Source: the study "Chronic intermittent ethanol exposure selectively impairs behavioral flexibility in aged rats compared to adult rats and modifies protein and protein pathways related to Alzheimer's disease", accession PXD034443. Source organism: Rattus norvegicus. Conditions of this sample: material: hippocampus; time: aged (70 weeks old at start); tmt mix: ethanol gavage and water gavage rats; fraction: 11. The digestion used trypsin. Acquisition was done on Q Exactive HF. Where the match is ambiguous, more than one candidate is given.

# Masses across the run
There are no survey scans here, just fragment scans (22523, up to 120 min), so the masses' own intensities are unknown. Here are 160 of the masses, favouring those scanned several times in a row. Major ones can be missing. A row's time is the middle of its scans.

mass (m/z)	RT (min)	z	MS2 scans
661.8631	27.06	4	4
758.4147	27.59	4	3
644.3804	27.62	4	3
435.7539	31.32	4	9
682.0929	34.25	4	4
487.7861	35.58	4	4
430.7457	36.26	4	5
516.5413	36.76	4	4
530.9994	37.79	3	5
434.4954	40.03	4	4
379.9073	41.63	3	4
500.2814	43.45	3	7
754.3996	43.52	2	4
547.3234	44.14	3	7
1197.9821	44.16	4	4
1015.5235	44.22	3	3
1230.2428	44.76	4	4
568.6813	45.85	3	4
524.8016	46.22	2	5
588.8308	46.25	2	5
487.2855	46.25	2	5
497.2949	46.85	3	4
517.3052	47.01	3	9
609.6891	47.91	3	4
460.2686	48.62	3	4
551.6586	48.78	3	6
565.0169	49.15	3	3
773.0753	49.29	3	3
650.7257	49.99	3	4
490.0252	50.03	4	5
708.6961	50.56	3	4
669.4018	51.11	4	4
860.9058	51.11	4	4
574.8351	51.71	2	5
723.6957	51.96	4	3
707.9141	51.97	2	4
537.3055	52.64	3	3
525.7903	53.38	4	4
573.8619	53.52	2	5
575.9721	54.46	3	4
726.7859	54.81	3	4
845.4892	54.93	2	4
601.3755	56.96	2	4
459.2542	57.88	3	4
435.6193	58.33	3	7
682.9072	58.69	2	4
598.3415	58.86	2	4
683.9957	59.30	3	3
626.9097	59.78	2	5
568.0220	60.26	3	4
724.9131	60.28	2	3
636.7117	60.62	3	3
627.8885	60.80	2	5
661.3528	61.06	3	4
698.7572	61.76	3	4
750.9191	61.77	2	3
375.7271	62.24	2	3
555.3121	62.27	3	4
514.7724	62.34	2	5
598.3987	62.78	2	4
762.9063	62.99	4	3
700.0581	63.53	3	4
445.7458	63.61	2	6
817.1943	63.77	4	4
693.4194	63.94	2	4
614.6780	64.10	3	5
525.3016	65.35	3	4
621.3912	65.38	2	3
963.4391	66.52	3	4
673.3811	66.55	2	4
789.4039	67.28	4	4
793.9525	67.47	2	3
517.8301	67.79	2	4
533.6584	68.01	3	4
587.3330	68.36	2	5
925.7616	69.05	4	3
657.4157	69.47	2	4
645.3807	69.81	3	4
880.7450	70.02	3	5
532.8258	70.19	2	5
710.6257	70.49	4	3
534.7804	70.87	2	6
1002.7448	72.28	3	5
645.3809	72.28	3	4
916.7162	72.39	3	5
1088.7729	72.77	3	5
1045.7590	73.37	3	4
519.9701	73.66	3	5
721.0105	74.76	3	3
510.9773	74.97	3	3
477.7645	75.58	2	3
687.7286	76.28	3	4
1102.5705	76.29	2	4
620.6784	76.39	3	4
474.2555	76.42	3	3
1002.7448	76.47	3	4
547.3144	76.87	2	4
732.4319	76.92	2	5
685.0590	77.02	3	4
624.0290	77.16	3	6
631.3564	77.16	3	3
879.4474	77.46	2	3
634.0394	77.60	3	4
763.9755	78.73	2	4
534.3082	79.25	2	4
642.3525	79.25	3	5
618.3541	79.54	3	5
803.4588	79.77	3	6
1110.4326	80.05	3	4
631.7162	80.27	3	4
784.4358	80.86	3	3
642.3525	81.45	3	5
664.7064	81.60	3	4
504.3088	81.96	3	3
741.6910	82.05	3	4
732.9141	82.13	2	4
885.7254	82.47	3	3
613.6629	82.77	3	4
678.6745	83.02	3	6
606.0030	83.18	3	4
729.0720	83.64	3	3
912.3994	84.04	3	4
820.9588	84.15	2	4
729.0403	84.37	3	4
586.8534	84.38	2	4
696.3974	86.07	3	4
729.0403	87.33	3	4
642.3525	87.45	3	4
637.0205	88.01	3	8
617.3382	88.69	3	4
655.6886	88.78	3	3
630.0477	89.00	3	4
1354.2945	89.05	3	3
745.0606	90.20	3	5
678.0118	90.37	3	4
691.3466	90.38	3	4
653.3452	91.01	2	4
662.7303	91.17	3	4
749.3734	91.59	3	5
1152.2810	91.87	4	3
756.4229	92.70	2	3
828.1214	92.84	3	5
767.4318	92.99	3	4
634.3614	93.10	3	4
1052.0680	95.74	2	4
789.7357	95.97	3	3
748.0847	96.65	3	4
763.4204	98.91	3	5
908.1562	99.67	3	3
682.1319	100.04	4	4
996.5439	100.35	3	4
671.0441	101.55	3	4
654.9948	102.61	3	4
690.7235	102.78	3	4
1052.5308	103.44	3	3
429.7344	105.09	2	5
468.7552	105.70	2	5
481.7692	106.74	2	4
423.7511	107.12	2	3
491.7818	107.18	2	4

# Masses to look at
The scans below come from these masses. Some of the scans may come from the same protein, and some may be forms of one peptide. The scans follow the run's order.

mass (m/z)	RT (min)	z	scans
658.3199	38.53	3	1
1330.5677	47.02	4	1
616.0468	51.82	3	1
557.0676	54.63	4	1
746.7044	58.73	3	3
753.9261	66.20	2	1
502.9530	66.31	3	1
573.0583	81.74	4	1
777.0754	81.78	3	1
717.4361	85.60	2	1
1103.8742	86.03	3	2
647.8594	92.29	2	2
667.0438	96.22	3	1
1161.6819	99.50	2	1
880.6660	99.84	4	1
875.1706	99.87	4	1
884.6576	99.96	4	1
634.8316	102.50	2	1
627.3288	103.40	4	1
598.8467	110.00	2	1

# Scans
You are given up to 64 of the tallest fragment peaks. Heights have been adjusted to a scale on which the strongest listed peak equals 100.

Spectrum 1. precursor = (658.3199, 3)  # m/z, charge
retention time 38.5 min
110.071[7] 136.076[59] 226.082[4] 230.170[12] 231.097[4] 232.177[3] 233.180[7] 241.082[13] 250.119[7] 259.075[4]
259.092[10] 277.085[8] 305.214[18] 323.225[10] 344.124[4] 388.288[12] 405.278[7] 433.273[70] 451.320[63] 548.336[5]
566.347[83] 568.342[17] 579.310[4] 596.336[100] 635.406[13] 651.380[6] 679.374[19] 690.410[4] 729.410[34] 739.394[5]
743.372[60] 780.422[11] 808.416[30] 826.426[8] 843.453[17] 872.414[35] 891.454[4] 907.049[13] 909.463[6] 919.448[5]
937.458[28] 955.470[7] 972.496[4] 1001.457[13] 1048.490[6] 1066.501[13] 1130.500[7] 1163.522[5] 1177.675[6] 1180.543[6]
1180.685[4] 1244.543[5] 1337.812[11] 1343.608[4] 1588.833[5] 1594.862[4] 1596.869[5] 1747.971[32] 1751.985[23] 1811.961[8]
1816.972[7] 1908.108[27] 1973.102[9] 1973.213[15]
Ions assigned: 136.076 (Imm-Y); 231.097 (int EE-CO); 241.082 (int EE-H2O); 259.075 (int M[Oxidation]E-H2O); 259.092 (int EE); 277.085 (int M[Oxidation]E); 305.214 (tag ion); 405.278 (a1); 433.273 (b1); 451.320 (y1); 548.336 (y2-H2O); 566.347 (y2); 568.342 (a2); 579.310 (b2-NH3); 596.336 (b2); 679.374 (b3-CH4SO); 729.410 (y3); 743.372 (b3); 808.416 (b4-CH4SO); 826.426 (y4-NH3); 843.453 (y4); 872.414 (b4); 937.458 (b5-CH4SO); 955.470 (y5-NH3); 972.496 (y5); 1001.457 (b5); 1066.501 (b6-CH4SO); 1130.500 (b6); 1180.543 (b7-CH4SO); 1244.543 (b7); 1343.608 (b8-CH4SO)
Proposed peptide: [TMTpro]-QYM[Oxidation]EEENYDK[TMTpro]
Probability: 99%

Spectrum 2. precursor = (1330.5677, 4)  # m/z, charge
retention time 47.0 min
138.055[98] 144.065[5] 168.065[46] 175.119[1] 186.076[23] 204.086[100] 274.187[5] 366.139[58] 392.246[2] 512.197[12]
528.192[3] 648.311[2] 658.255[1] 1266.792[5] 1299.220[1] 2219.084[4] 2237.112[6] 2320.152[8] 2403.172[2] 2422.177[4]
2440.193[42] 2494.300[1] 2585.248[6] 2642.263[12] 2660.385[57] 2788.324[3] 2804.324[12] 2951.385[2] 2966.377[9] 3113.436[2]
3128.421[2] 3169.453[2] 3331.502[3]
Ions assigned: 138.055 (HexNAc fragment); 144.065 (HexNAc fragment); 168.065 (HexNAc-2H2O); 175.119 (y1); 186.076 (HexNAc-H2O); 204.086 (HexNAc); 274.187 (y2); 366.139 (HexHexNAc); 392.246 (b1); 512.197 (HexHexNAcFuc); 528.192 (Hex2HexNAc); 648.311 (y5); 2237.112 (Y0); 2440.193 (Y1)
Proposed peptide: [TMTpro]-SPQSNGTSGVEQIC[Carbamidomethyl]VDVR, glycosylated (about 3082 Da of glycan, composition uncertain)
Probability: 90%

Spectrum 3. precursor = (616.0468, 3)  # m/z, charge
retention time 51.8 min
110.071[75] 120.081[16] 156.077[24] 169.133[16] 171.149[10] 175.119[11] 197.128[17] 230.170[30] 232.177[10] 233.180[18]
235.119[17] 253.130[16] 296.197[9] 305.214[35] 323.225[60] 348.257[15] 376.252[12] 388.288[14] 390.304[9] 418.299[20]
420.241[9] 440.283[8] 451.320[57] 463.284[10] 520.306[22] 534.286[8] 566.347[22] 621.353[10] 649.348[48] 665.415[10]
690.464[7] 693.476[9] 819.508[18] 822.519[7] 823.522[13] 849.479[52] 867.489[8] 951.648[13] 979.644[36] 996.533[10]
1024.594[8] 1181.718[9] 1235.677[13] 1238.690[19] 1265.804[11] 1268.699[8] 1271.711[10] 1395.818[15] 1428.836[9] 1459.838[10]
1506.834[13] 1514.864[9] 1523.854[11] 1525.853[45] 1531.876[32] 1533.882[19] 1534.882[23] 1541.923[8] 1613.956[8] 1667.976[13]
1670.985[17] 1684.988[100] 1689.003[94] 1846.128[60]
Ions assigned: 305.214 (tag ion); 390.304 (a1); 418.299 (b1); 451.320 (y1); 566.347 (y2); 665.415 (y3); 849.479 (y4-H2O); 867.489 (y4); 951.648 (a3); 979.644 (b3); 996.533 (y5); 1181.718 (b4); 1395.818 (b6); 1428.836 (y6); 1846.128 (p)
Proposed peptide: [TMTpro]-IK[TMTpro]EW[Oxidation]VDK[TMTpro]
Probability: 90%

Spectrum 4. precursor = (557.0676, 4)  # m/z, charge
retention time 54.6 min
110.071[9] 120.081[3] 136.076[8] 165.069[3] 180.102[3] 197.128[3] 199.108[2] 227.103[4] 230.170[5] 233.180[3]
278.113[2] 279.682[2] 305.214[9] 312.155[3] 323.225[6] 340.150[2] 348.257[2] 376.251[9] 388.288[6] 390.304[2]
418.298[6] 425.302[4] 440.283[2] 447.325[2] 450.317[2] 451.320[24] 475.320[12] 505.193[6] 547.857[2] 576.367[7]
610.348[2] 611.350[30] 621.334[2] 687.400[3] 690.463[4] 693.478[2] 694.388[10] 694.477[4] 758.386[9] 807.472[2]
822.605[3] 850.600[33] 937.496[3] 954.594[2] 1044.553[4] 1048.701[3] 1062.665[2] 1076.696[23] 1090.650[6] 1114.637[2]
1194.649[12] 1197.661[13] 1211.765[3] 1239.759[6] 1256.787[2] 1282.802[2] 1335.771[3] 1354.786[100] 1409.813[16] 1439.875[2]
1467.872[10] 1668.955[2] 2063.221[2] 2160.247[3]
Ions assigned: 136.076 (Imm-Y); 199.108 (int PE-CO); 227.103 (int PE); 305.214 (tag ion); 390.304 (a1); 418.298 (b1); 451.320 (y1); 505.193 (int PEYD); 611.350 (y2); 694.388 (y3-CH4SO); 758.386 (y3); 807.472 (y4-CH4SO); 822.605 (a2); 850.600 (b2); 1048.701 (a4); 1076.696 (b4); 1211.765 (a5); 1239.759 (b5); 1354.786 (b6); 1439.875 (a7); 1467.872 (b7)
Proposed peptide: [TMTpro]-LK[TMTpro]PEYDIM[Oxidation]C[Carbamidomethyl]K[TMTpro]
Probability: 99%

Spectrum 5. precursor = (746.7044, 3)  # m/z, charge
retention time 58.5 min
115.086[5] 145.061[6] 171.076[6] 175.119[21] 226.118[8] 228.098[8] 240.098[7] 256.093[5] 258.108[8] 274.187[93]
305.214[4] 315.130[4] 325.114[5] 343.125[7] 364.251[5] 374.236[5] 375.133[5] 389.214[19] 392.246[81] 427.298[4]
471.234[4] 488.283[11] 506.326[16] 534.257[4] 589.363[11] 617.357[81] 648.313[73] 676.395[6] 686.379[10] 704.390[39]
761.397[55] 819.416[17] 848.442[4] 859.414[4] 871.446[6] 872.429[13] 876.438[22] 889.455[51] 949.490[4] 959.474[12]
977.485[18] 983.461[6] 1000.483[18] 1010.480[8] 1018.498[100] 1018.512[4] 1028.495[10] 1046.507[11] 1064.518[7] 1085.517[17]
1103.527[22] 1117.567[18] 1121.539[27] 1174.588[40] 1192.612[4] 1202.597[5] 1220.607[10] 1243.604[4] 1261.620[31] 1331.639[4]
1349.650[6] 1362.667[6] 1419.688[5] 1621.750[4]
Ions assigned: 145.061 (int SG); 175.119 (y1); 226.118 (int PQ); 240.098 (int EQ-H2O); 258.108 (int EQ); 274.187 (y2); 305.214 (tag ion); 364.251 (a1); 375.133 (int C[Carbamidomethyl]VD); 389.214 (y3); 392.246 (b1); 488.283 (y4); 589.363 (a3); 617.357 (b3); 648.313 (y5); 676.395 (a4); 686.379 (b4-H2O); 704.390 (b4); 761.397 (y6); 819.416 (b5); 848.442 (a6); 859.414 (b6-NH3); 871.446 (y7-H2O); 872.429 (y7-NH3); 876.438 (b6); 889.455 (y7); 949.490 (a7); 959.474 (b7-H2O); 977.485 (b7); 1000.483 (y8-H2O); 1018.498 (y8); 1046.507 (b8-H2O); 1064.518 (b8); 1103.527 (b9-H2O); 1117.567 (y9); 1121.539 (b9); 1174.588 (y10); 1192.612 (a10); 1202.597 (b10-H2O); 1220.607 (b10); 1243.604 (y11-H2O); 1261.620 (y11); 1331.639 (b11-H2O); 1349.650 (b11); 1362.667 (y12); 1419.688 (y13); 1621.750 (y15)
Proposed peptide: [TMTpro]-SPQSN[Deamidated]GTSGVEQIC[Carbamidomethyl]VDVR
Probability: 99%

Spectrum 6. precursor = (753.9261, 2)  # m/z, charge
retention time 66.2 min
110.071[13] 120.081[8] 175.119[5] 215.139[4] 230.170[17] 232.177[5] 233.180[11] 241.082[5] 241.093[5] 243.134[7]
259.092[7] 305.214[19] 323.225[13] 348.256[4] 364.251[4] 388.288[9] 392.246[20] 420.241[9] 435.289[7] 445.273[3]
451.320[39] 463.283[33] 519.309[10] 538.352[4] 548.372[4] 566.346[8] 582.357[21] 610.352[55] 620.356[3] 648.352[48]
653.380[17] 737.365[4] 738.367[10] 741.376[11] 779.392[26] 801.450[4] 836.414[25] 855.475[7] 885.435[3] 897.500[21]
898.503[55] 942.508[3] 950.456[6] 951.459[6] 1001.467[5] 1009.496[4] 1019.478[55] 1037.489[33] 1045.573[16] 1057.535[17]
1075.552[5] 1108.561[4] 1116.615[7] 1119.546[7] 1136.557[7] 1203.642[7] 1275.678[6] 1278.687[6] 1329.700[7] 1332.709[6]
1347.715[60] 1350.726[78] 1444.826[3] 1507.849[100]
Ions assigned: 120.081 (Imm-F); 305.214 (tag ion); 364.251 (a1); 392.246 (b1); 435.289 (a2); 445.273 (b2-H2O); 451.320 (y1); 463.283 (b2); 566.346 (y2); 582.357 (a3); 610.352 (b3); 653.380 (y3); 897.500 (y5)
Proposed peptide: [TMTpro]-SAFPFSDK[TMTpro]
Probability: 99%

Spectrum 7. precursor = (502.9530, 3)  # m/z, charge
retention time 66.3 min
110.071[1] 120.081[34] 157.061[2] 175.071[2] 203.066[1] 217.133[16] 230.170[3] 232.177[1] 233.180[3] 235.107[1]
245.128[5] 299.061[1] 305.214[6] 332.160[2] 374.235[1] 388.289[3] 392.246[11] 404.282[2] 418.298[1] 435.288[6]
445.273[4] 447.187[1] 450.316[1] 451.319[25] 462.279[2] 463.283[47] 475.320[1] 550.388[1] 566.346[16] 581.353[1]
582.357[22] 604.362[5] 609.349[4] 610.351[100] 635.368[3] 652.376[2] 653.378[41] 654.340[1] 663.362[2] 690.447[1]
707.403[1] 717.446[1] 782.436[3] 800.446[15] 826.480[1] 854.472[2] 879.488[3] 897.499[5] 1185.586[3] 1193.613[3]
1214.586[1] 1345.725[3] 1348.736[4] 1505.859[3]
Same neutral mass as scan 6, at another charge and at about the same time. Shared peaks include that scan's b1, b2, b3, y1, y2, y3 and y5.
Ions assigned: 120.081 (Imm-F); 175.071 (int SD-CO); 203.066 (int SD); 217.133 (int FP-CO); 235.107 (int FS); 245.128 (int FP); 305.214 (tag ion); 332.160 (int PFS); 392.246 (b1); 435.288 (a2); 445.273 (b2-H2O); 447.187 (int PFSD); 451.319 (y1); 463.283 (b2); 566.346 (y2); 582.357 (a3); 610.351 (b3); 635.368 (y3-H2O); 653.378 (y3); 707.403 (b4); 782.436 (y4-H2O); 800.446 (y4); 826.480 (a5); 854.472 (b5); 879.488 (y5-H2O); 897.499 (y5)
Proposed peptide: [TMTpro]-SAFPFSDK[TMTpro]
Probability: 99%

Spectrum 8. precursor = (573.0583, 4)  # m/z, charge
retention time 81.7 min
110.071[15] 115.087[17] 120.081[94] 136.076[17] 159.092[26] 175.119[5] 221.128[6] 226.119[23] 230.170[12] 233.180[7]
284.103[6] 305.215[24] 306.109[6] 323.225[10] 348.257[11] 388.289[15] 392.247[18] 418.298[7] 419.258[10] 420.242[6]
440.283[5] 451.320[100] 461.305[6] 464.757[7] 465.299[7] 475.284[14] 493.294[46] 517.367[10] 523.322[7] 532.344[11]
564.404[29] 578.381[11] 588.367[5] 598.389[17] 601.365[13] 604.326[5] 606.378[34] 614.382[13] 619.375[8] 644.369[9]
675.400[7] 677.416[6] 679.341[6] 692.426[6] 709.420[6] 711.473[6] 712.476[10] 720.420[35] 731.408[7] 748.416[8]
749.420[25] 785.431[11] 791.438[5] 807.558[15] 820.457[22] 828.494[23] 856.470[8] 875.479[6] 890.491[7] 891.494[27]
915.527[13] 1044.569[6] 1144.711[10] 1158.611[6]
Ions assigned: 120.081 (Imm-F); 159.092 (Imm-W); 226.119 (int PQ); 305.215 (tag ion); 392.247 (b1); 451.320 (y1); 465.299 (a2); 475.284 (b2-H2O); 493.294 (b2); 578.381 (a3); 588.367 (b3-H2O); 598.389 (y2); 606.378 (b3); 692.426 (a4); 720.420 (b4); 828.494 (y4); 915.527 (y5); 1044.569 (y6); 1158.611 (y7)
Proposed peptide: [TMTpro]-STLNPQWNESFT[Dehydrated]FK[TMTpro]
Probability: 80%
Lower-ranked matches: [TMTpro]-STLNPQWNES[Dehydrated]FTFK[TMTpro] - 5%
Positional isomers that this scan does not fully resolve.

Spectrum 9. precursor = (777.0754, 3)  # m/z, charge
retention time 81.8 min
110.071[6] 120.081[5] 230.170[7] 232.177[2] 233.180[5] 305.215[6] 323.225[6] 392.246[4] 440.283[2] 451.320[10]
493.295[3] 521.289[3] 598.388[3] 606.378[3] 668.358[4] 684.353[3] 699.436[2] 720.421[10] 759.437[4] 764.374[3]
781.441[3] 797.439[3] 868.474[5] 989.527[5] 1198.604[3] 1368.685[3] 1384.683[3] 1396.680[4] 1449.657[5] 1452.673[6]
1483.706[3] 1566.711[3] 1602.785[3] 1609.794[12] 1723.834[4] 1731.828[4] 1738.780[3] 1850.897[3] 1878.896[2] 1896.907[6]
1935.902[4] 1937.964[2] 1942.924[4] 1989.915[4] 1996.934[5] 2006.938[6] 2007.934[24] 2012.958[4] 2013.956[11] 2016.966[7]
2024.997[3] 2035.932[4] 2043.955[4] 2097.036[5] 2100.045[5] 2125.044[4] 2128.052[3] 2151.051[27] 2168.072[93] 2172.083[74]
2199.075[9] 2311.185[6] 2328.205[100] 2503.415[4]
Ions assigned: 120.081 (Imm-F); 305.215 (tag ion); 392.246 (b1); 451.320 (y1); 493.295 (b2); 598.388 (y2); 606.378 (b3); 699.436 (y3); 720.421 (b4); 1198.604 (y7); 1368.685 (a9); 1384.683 (y8); 1396.680 (b9); 1483.706 (b10); 1609.794 (y10); 1723.834 (y11); 1731.828 (b12); 1850.897 (a13); 1878.896 (b13); 1937.964 (y13)
Proposed peptide: [TMTpro]-STLNPQWNESFTFK[TMTpro] with a sodium ion in place of a proton (+21.982 Da) (unlocalised)
Probability: 40%

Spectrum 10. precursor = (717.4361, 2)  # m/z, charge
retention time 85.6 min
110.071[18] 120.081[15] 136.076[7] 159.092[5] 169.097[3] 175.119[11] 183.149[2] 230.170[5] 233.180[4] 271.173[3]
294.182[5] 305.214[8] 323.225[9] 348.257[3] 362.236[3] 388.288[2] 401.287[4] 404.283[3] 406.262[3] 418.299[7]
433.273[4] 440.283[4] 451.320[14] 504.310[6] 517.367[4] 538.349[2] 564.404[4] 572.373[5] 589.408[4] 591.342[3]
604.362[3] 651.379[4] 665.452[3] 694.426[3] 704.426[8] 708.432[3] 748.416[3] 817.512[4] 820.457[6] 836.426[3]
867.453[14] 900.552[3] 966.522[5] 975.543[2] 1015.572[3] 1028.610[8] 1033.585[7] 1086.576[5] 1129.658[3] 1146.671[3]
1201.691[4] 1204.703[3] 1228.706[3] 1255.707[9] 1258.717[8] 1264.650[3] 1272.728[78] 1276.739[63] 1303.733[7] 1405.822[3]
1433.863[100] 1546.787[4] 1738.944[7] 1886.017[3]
Ions assigned: 175.119 (y1); 271.173 (y2-NH3); 305.214 (tag ion); 401.287 (y3); 406.262 (b1); 591.342 (b3); 704.426 (b4); 708.432 (p-H2O++); 817.512 (b5); 900.552 (y8); 1015.572 (b7-H2O); 1028.610 (y9); 1033.585 (b7); 1146.671 (b8); 1433.863 (p)
Proposed peptide: [TMTpro]-TQGLLSEILR
Probability: 90%

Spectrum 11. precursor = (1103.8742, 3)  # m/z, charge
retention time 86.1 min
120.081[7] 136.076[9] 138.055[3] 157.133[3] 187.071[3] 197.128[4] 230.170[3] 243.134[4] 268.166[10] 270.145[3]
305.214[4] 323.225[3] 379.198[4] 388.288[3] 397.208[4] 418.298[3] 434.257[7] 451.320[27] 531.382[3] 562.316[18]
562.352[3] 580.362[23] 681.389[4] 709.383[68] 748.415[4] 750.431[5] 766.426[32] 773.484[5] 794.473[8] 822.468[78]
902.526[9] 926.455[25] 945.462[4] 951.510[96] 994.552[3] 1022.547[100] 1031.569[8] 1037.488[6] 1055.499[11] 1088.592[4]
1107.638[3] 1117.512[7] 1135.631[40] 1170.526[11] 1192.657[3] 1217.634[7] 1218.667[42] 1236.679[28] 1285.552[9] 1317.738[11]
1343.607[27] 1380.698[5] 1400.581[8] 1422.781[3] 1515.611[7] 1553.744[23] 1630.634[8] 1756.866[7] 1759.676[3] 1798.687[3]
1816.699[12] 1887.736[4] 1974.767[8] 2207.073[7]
Ions assigned: 136.076 (Imm-Y); 305.214 (tag ion); 418.298 (b1); 531.382 (b2); 773.484 (b4); 902.526 (b5); 945.462 (y8); 1031.569 (b6); 1088.592 (b7); 1117.512 (y10); 1217.634 (b8); 1343.607 (y12); 1380.698 (b9); 1553.744 (y14); 1756.866 (b12)
Proposed peptide: [TMTpro]-LLNQEEGEYYNVPIPEGDEEGNVELR
Probability: 90%

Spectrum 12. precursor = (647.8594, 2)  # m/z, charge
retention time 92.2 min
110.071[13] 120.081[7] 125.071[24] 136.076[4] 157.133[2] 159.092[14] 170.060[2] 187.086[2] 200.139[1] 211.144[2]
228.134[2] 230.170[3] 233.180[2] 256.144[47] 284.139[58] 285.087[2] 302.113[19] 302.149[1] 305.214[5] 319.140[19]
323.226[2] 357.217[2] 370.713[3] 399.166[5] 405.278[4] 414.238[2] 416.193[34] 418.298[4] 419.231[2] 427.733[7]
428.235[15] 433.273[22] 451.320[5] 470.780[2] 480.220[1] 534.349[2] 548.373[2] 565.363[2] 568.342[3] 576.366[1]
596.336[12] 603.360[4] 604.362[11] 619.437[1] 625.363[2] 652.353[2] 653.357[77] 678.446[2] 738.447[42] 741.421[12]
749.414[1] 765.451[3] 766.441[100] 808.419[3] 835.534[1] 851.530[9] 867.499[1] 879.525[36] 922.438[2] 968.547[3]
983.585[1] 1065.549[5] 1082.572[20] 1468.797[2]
Ions assigned: 136.076 (Imm-Y); 159.092 (Imm-W); 211.144 (int IP); 256.144 (int PW-CO); 284.139 (int PW); 302.113 (y2-NH3); 305.214 (tag ion); 319.140 (y2); 399.166 (y3-NH3); 405.278 (a1); 416.193 (y3); 433.273 (b1); 568.342 (a2); 596.336 (b2); 625.363 (a3); 653.357 (b3); 738.447 (a4); 749.414 (b4-NH3); 766.441 (b4); 851.530 (a5); 879.525 (b5)
Proposed peptide: [TMTpro]-QYGIIPWN
Probability: 99%

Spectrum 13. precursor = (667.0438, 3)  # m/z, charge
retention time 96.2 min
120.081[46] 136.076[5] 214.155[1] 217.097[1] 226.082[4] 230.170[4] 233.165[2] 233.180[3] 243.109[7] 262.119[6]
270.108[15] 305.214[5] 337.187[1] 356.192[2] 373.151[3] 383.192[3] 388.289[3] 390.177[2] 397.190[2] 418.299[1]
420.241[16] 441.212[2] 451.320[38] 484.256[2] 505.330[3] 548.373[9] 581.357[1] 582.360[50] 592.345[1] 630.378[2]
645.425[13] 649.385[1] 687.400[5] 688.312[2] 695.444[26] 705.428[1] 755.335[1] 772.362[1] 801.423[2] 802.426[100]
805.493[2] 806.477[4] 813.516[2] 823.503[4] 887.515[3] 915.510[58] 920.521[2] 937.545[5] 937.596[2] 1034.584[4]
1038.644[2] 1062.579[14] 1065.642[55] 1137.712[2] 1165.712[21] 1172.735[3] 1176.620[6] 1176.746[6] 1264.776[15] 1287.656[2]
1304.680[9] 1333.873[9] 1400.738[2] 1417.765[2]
Ions assigned: 120.081 (Imm-F); 243.109 (int NQ); 262.119 (int FN); 270.108 (int PGD); 305.214 (tag ion); 356.192 (int NQL); 383.192 (int LPGD); 390.177 (int FNQ); 420.241 (b1); 451.320 (y1); 505.330 (a2); 582.360 (y2); 630.378 (b3); 687.400 (b4); 695.444 (y3); 802.426 (b5); 805.493 (y4-H2O); 806.477 (y4-NH3); 823.503 (y4); 887.515 (a6); 915.510 (b6); 920.521 (y5-NH3); 937.545 (y5); 1034.584 (a7); 1062.579 (b7); 1176.620 (b8); 1287.656 (b9-NH3); 1304.680 (b9); 1400.738 (b10-NH3); 1417.765 (b10)
Proposed peptide: [TMTpro]-DLPGDLFNQLMK[TMTpro]
Probability: 99%

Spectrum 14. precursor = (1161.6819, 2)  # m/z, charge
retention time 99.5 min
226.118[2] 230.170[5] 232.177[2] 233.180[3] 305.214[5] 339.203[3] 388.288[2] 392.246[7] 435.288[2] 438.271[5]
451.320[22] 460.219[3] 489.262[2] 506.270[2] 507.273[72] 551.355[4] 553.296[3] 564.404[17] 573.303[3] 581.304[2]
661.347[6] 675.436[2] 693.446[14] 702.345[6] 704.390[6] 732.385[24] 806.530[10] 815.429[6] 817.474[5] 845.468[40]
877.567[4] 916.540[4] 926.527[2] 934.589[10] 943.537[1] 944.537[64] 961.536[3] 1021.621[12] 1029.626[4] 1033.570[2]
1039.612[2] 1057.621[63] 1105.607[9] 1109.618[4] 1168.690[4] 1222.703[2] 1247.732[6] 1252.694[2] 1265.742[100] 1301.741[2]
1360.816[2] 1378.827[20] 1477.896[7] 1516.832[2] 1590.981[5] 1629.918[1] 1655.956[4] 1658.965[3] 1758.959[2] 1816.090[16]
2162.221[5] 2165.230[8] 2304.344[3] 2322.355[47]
Ions assigned: 226.118 (int PGA); 305.214 (tag ion); 339.203 (int PGAL); 392.246 (b1); 438.271 (int PGALV); 451.320 (y1); 460.219 (int PFSGA); 489.262 (b2-H2O); 507.273 (b2); 551.355 (int PGALVI); 564.404 (y2); 573.303 (int PFSGAL); 661.347 (b4); 675.436 (y3-H2O); 693.446 (y3); 704.390 (a5); 732.385 (b5); 806.530 (y4); 817.474 (a6); 845.468 (b6); 877.567 (y5); 916.540 (a7); 926.527 (b7-H2O); 934.589 (y6); 944.537 (b7); 1021.621 (y7); 1029.626 (a8); 1039.612 (b8-H2O); 1057.621 (b8); 1168.690 (y8); 1247.732 (y9-H2O); 1265.742 (y9); 1301.741 (b10); 1360.816 (y10-H2O); 1378.827 (y10); 1477.896 (y11); 1516.832 (b13); 1590.981 (y12); 1629.918 (b14); 1758.959 (b15); 1816.090 (y15); 2322.355 (p)
Proposed peptide: [TMTpro]-SDPGALVIPFSGALELK[TMTpro]
Probability: 99%

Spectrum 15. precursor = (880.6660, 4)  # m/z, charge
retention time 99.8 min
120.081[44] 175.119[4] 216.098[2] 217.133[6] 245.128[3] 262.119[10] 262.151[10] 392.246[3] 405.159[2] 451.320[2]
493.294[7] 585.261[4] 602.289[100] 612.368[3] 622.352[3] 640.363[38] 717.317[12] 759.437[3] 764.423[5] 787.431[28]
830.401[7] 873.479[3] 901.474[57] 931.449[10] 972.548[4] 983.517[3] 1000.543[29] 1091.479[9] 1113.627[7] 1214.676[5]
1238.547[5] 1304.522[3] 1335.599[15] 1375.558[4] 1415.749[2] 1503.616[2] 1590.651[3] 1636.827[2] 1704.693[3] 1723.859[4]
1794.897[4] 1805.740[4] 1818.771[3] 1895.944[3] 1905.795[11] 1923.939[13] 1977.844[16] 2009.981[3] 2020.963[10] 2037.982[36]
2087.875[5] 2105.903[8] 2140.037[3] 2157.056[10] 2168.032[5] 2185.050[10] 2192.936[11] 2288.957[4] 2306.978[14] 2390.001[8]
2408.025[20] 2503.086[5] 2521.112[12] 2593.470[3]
Ions assigned: 120.081 (Imm-F); 175.119 (y1); 216.098 (int TN); 217.133 (int FP-CO); 245.128 (int FP); 262.119 (int FN); 262.151 (y2); 392.246 (b1); 405.159 (int PFC[Carbamidomethyl]); 493.294 (b2); 585.261 (y5-NH3); 602.289 (y5); 612.368 (a3); 622.352 (b3-H2O); 640.363 (b3); 717.317 (y6); 759.437 (a4); 787.431 (b4); 830.401 (y7); 873.479 (a5); 901.474 (b5); 931.449 (y8); 972.548 (a6); 983.517 (b6-NH3); 1000.543 (b6); 1091.479 (y9); 1113.627 (b7); 1214.676 (b8); 1238.547 (y10); 1335.599 (y11); 1415.749 (b10); 1818.771 (y15); 1895.944 (a15); 1905.795 (y16); 1923.939 (b15); 2009.981 (a16); 2020.963 (b16-NH3); 2037.982 (b16); 2087.875 (y18-NH3); 2157.056 (a17); 2168.032 (b17-NH3); 2185.050 (b17); 2288.957 (y20-NH3); 2390.001 (y21-NH3); 2503.086 (y22-NH3)
Proposed peptide: [TMTpro]-STFFNVLTNSQASAENFPFC[Carbamidomethyl]TIDPNESR with a sodium ion in place of a proton (+21.982 Da) (unlocalised)
Probability: 90%

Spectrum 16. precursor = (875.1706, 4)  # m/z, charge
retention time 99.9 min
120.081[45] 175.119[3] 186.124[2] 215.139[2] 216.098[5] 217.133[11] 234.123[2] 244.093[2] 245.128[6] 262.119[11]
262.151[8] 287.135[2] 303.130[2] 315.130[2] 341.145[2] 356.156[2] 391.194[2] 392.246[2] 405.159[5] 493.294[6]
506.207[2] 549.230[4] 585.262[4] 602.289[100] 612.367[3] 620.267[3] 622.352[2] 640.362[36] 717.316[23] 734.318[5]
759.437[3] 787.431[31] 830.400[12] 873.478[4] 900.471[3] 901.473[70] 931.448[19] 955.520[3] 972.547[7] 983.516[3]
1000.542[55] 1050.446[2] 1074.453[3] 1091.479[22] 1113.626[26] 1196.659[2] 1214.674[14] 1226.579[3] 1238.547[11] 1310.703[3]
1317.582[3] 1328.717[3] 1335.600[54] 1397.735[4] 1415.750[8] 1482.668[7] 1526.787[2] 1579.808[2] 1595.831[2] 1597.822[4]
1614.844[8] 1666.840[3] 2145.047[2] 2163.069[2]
Relative to scan 15, the neutral mass is about 21.98 Da lighter. Recurring here: scan 15's y2, y5, y6, y7, y8, y9, y10 and y11. Moved by the same mass: that scan's b17 to 2163.069.
Ions assigned: 120.081 (Imm-F); 175.119 (y1); 215.139 (int LT); 216.098 (int TN); 217.133 (int FP-CO); 234.123 (int FN-CO); 244.093 (int EN); 245.128 (int FP); 262.119 (int FN); 262.151 (y2); 287.135 (int SQA); 303.130 (int TNS); 315.130 (int AEN); 341.145 (int PNE); 391.194 (y3); 392.246 (b1); 405.159 (int PFC[Carbamidomethyl]); 493.294 (b2); 506.207 (int PFC[Carbamidomethyl]T); 585.262 (y5-NH3); 602.289 (y5); 612.367 (a3); 622.352 (b3-H2O); 640.362 (b3); 717.316 (y6); 734.318 (int PFC[Carbamidomethyl]TID); 759.437 (a4); 787.431 (b4); 830.400 (y7); 873.478 (a5); 901.473 (b5); 931.448 (y8); 972.547 (a6); 983.516 (b6-NH3); 1000.542 (b6); 1074.453 (y9-NH3); 1091.479 (y9); 1113.626 (b7); 1196.659 (b8-H2O); 1214.674 (b8); 1238.547 (y10); 1310.703 (b9-H2O); 1317.582 (y11-H2O); 1328.717 (b9); 1335.600 (y11); 1397.735 (b10-H2O); 1415.750 (b10); 1482.668 (y12); 1526.787 (b11-NH3); 1597.822 (b12-NH3); 1614.844 (b12); 2145.047 (b17-H2O); 2163.069 (b17)
Proposed peptide: [TMTpro]-STFFNVLTNSQASAENFPFC[Carbamidomethyl]TIDPNESR
Probability: 99%

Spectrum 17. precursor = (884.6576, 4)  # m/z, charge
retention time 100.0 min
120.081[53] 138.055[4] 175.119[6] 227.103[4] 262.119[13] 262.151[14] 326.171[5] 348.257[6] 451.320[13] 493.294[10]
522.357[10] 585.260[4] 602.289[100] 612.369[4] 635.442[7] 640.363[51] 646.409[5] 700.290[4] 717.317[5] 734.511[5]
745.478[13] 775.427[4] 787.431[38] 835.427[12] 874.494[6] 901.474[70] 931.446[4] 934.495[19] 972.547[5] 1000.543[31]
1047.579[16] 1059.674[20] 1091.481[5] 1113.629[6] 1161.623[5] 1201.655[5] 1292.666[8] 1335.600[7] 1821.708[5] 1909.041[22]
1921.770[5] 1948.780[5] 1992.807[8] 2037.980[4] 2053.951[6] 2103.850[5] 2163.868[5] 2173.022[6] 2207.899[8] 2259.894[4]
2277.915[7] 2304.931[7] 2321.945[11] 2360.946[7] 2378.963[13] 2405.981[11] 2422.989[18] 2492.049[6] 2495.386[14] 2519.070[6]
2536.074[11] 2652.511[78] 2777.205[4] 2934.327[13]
Against scan 16, the neutral mass is about 37.95 Da heavier. Shared peaks include scan 16's b7, y1, y2, y5, y6, y8, y9 and y11.
Ions assigned: 120.081 (Imm-F); 175.119 (y1); 262.119 (int FN); 262.151 (y2); 326.171 (int IDP); 493.294 (b2); 585.260 (y5-NH3); 602.289 (y5); 612.369 (a3); 640.363 (b3); 700.290 (y6-NH3); 717.317 (y6); 787.431 (b4); 901.474 (b5); 931.446 (y8); 972.547 (a6); 1000.543 (b6); 1091.481 (y9); 1113.629 (b7); 1335.600 (y11); 1921.770 (y16); 1992.807 (y17); 2053.951 (b16); 2103.850 (y18-NH3); 2207.899 (y19); 2304.931 (y20-NH3); 2321.945 (y20); 2405.981 (y21-NH3); 2422.989 (y21); 2536.074 (y22); 2934.327 (b23)
Proposed peptide: [TMTpro]-STFFNVLTNSQASAENFPFC[Carbamidomethyl]TIDPNESR + a calcium ion in place of two protons (+37.947 Da) (site open)
Probability: 90%

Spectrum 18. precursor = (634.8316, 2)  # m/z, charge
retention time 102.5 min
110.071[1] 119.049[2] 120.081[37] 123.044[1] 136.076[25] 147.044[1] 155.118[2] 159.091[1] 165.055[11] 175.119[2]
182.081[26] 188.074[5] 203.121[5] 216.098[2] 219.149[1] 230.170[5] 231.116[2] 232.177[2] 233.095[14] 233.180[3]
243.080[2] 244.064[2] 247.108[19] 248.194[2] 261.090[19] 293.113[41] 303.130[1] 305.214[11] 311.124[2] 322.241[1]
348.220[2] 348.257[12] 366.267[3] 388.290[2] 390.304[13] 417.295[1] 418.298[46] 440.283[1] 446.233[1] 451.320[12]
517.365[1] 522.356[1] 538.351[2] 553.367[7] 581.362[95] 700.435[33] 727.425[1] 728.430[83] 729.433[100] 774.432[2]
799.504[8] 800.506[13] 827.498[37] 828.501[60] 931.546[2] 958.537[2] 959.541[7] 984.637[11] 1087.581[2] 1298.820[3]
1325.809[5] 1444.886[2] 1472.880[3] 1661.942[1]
Ions assigned: 120.081 (Imm-F); 136.076 (Imm-Y); 182.081 (y1); 203.121 (int VM-CO); 231.116 (int VM); 233.095 (int ME-CO); 243.080 (int ME-H2O); 261.090 (int ME); 293.113 (y2-H2O); 305.214 (tag ion); 311.124 (y2); 390.304 (a1); 418.298 (b1); 553.367 (a2); 581.362 (b2); 700.435 (a3); 728.430 (b3); 799.504 (a4); 827.498 (b4); 958.537 (b5); 1087.581 (b6)
Proposed peptide: [TMTpro]-LYFVMEY
Probability: 98%

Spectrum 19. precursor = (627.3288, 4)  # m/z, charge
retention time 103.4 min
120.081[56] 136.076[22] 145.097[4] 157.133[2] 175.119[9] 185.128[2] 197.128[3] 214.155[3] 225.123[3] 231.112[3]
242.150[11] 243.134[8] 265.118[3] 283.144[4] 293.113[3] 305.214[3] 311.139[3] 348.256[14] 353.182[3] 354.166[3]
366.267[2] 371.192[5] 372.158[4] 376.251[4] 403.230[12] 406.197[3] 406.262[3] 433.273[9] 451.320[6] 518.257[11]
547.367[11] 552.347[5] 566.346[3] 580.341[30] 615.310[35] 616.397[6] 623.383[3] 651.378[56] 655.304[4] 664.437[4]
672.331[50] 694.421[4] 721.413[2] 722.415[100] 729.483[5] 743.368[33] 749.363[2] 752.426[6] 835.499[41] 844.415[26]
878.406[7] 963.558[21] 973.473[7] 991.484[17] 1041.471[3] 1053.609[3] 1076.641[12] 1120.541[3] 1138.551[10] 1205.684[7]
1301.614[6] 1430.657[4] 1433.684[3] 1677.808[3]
Ions assigned: 120.081 (Imm-F); 136.076 (Imm-Y); 157.133 (int AL-CO); 175.119 (y1); 185.128 (int AL); 214.155 (int LQ-CO); 225.123 (int LE-H2O); 242.150 (int LQ); 243.134 (int LE); 265.118 (int EY-CO); 283.144 (int YF-CO); 293.113 (int EY); 305.214 (tag ion); 311.139 (int YF); 348.256 (a1); 353.182 (int QLE-H2O); 371.192 (int QLE); 376.251 (b1); 403.230 (y3); 406.197 (int LEY); 433.273 (b2); 518.257 (y4); 552.347 (a3); 580.341 (b3); 615.310 (y5); 623.383 (a4); 651.378 (b4); 655.304 (y6-NH3); 672.331 (y6); 694.421 (a5); 722.415 (b5); 743.368 (y7); 835.499 (b6); 844.415 (y8); 963.558 (b7); 973.473 (y9-H2O); 991.484 (y9); 1076.641 (b8); 1120.541 (y10-H2O); 1138.551 (y10); 1205.684 (b9); 1301.614 (y11); 1430.657 (y12)
Proposed peptide: [TMTpro]-AGFAALQLEYFFTAGPDEVR
Probability: 99%

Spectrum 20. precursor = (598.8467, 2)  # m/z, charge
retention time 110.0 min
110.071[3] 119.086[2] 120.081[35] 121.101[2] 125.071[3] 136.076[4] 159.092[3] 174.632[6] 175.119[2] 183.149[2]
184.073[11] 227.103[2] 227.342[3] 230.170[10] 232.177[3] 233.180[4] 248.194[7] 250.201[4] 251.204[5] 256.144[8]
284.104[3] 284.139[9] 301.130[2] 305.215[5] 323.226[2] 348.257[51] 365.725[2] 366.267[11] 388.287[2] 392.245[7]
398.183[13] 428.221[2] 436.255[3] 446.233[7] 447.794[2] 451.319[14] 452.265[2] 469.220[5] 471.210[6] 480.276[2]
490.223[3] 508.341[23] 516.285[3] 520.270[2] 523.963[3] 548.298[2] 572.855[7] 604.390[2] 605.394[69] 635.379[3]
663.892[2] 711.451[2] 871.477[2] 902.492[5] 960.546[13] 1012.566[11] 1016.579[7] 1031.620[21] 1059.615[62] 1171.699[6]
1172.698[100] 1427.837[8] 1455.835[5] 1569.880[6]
Ions assigned: no assignments
Proposed peptide: none found

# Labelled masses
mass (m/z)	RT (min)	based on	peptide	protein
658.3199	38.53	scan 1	[TMTpro]-QYM[Oxidation]EEENYDK[TMTpro]	Tomm70
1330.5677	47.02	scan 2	[TMTpro]-SPQSNGTSGVEQIC[Carbamidomethyl]VDVR carrying about 3082 Da of N-glycan of unsettled composition	Gpm6b
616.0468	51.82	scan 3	[TMTpro]-IK[TMTpro]EW[Oxidation]VDK[TMTpro]	Ola1
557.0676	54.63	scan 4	[TMTpro]-LK[TMTpro]PEYDIM[Oxidation]C[Carbamidomethyl]K[TMTpro]	Ola1
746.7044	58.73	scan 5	[TMTpro]-SPQSN[Deamidated]GTSGVEQIC[Carbamidomethyl]VDVR	Gpm6b
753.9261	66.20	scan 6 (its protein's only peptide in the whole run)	[TMTpro]-SAFPFSDK[TMTpro]	Clint1 (rests on one peptide)
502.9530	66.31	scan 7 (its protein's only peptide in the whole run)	[TMTpro]-SAFPFSDK[TMTpro]	Clint1 (rests on one peptide)
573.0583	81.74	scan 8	[TMTpro]-STLNPQWNESFT[Dehydrated]FK[TMTpro] (site uncertain)	Prkca
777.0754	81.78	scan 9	[TMTpro]-STLNPQWNESFTFK[TMTpro] with a sodium ion in place of a proton (+21.982 Da) (unlocalised) (only a guess)	Prkca, if the peptide is right
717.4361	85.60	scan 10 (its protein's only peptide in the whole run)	[TMTpro]-TQGLLSEILR	Satb2 (rests on one peptide)
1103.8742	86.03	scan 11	[TMTpro]-LLNQEEGEYYNVPIPEGDEEGNVELR	Prkca
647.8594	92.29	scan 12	[TMTpro]-QYGIIPWN	Gpm6b
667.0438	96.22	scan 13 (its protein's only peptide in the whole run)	[TMTpro]-DLPGDLFNQLMK[TMTpro]	Trappc13 (rests on one peptide)
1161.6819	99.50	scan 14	[TMTpro]-SDPGALVIPFSGALELK[TMTpro]	Ola1
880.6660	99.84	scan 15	[TMTpro]-STFFNVLTNSQASAENFPFC[Carbamidomethyl]TIDPNESR with a sodium ion in place of a proton (+21.982 Da) (unlocalised)	Ola1
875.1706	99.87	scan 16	[TMTpro]-STFFNVLTNSQASAENFPFC[Carbamidomethyl]TIDPNESR	Ola1
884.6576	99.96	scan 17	[TMTpro]-STFFNVLTNSQASAENFPFC[Carbamidomethyl]TIDPNESR with a calcium ion in place of two protons (+37.947 Da); the site is not settled	Ola1
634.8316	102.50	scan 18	[TMTpro]-LYFVMEY	Prkca (or a close relative)
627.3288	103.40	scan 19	[TMTpro]-AGFAALQLEYFFTAGPDEVR	Ola1
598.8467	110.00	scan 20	unknown	-

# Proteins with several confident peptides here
- Scans 2, 5 and 12: 2 peptides of Neuronal membrane glycoprotein M6-b (Gpm6b, Q9JJK1). These scans cover residues 173-198 of its 265 residues.
- Scans 3, 4, 14, 15, 16, 17 and 19: 5 peptides of Obg-like ATPase 1 (Ola1, A0JPJ7). These scans cover residues 36-63, 179-188, 247-270 and 298-317 of its 396 residues.
- Scans 8, 11 and 18: 3 peptides of Protein kinase C alpha type (Prkca, P05696). These scans cover residues 217-230, 277-302 and 413-419 of its 672 residues. 1 of the peptides could also come from a close relative. Scan 9 may belong here too.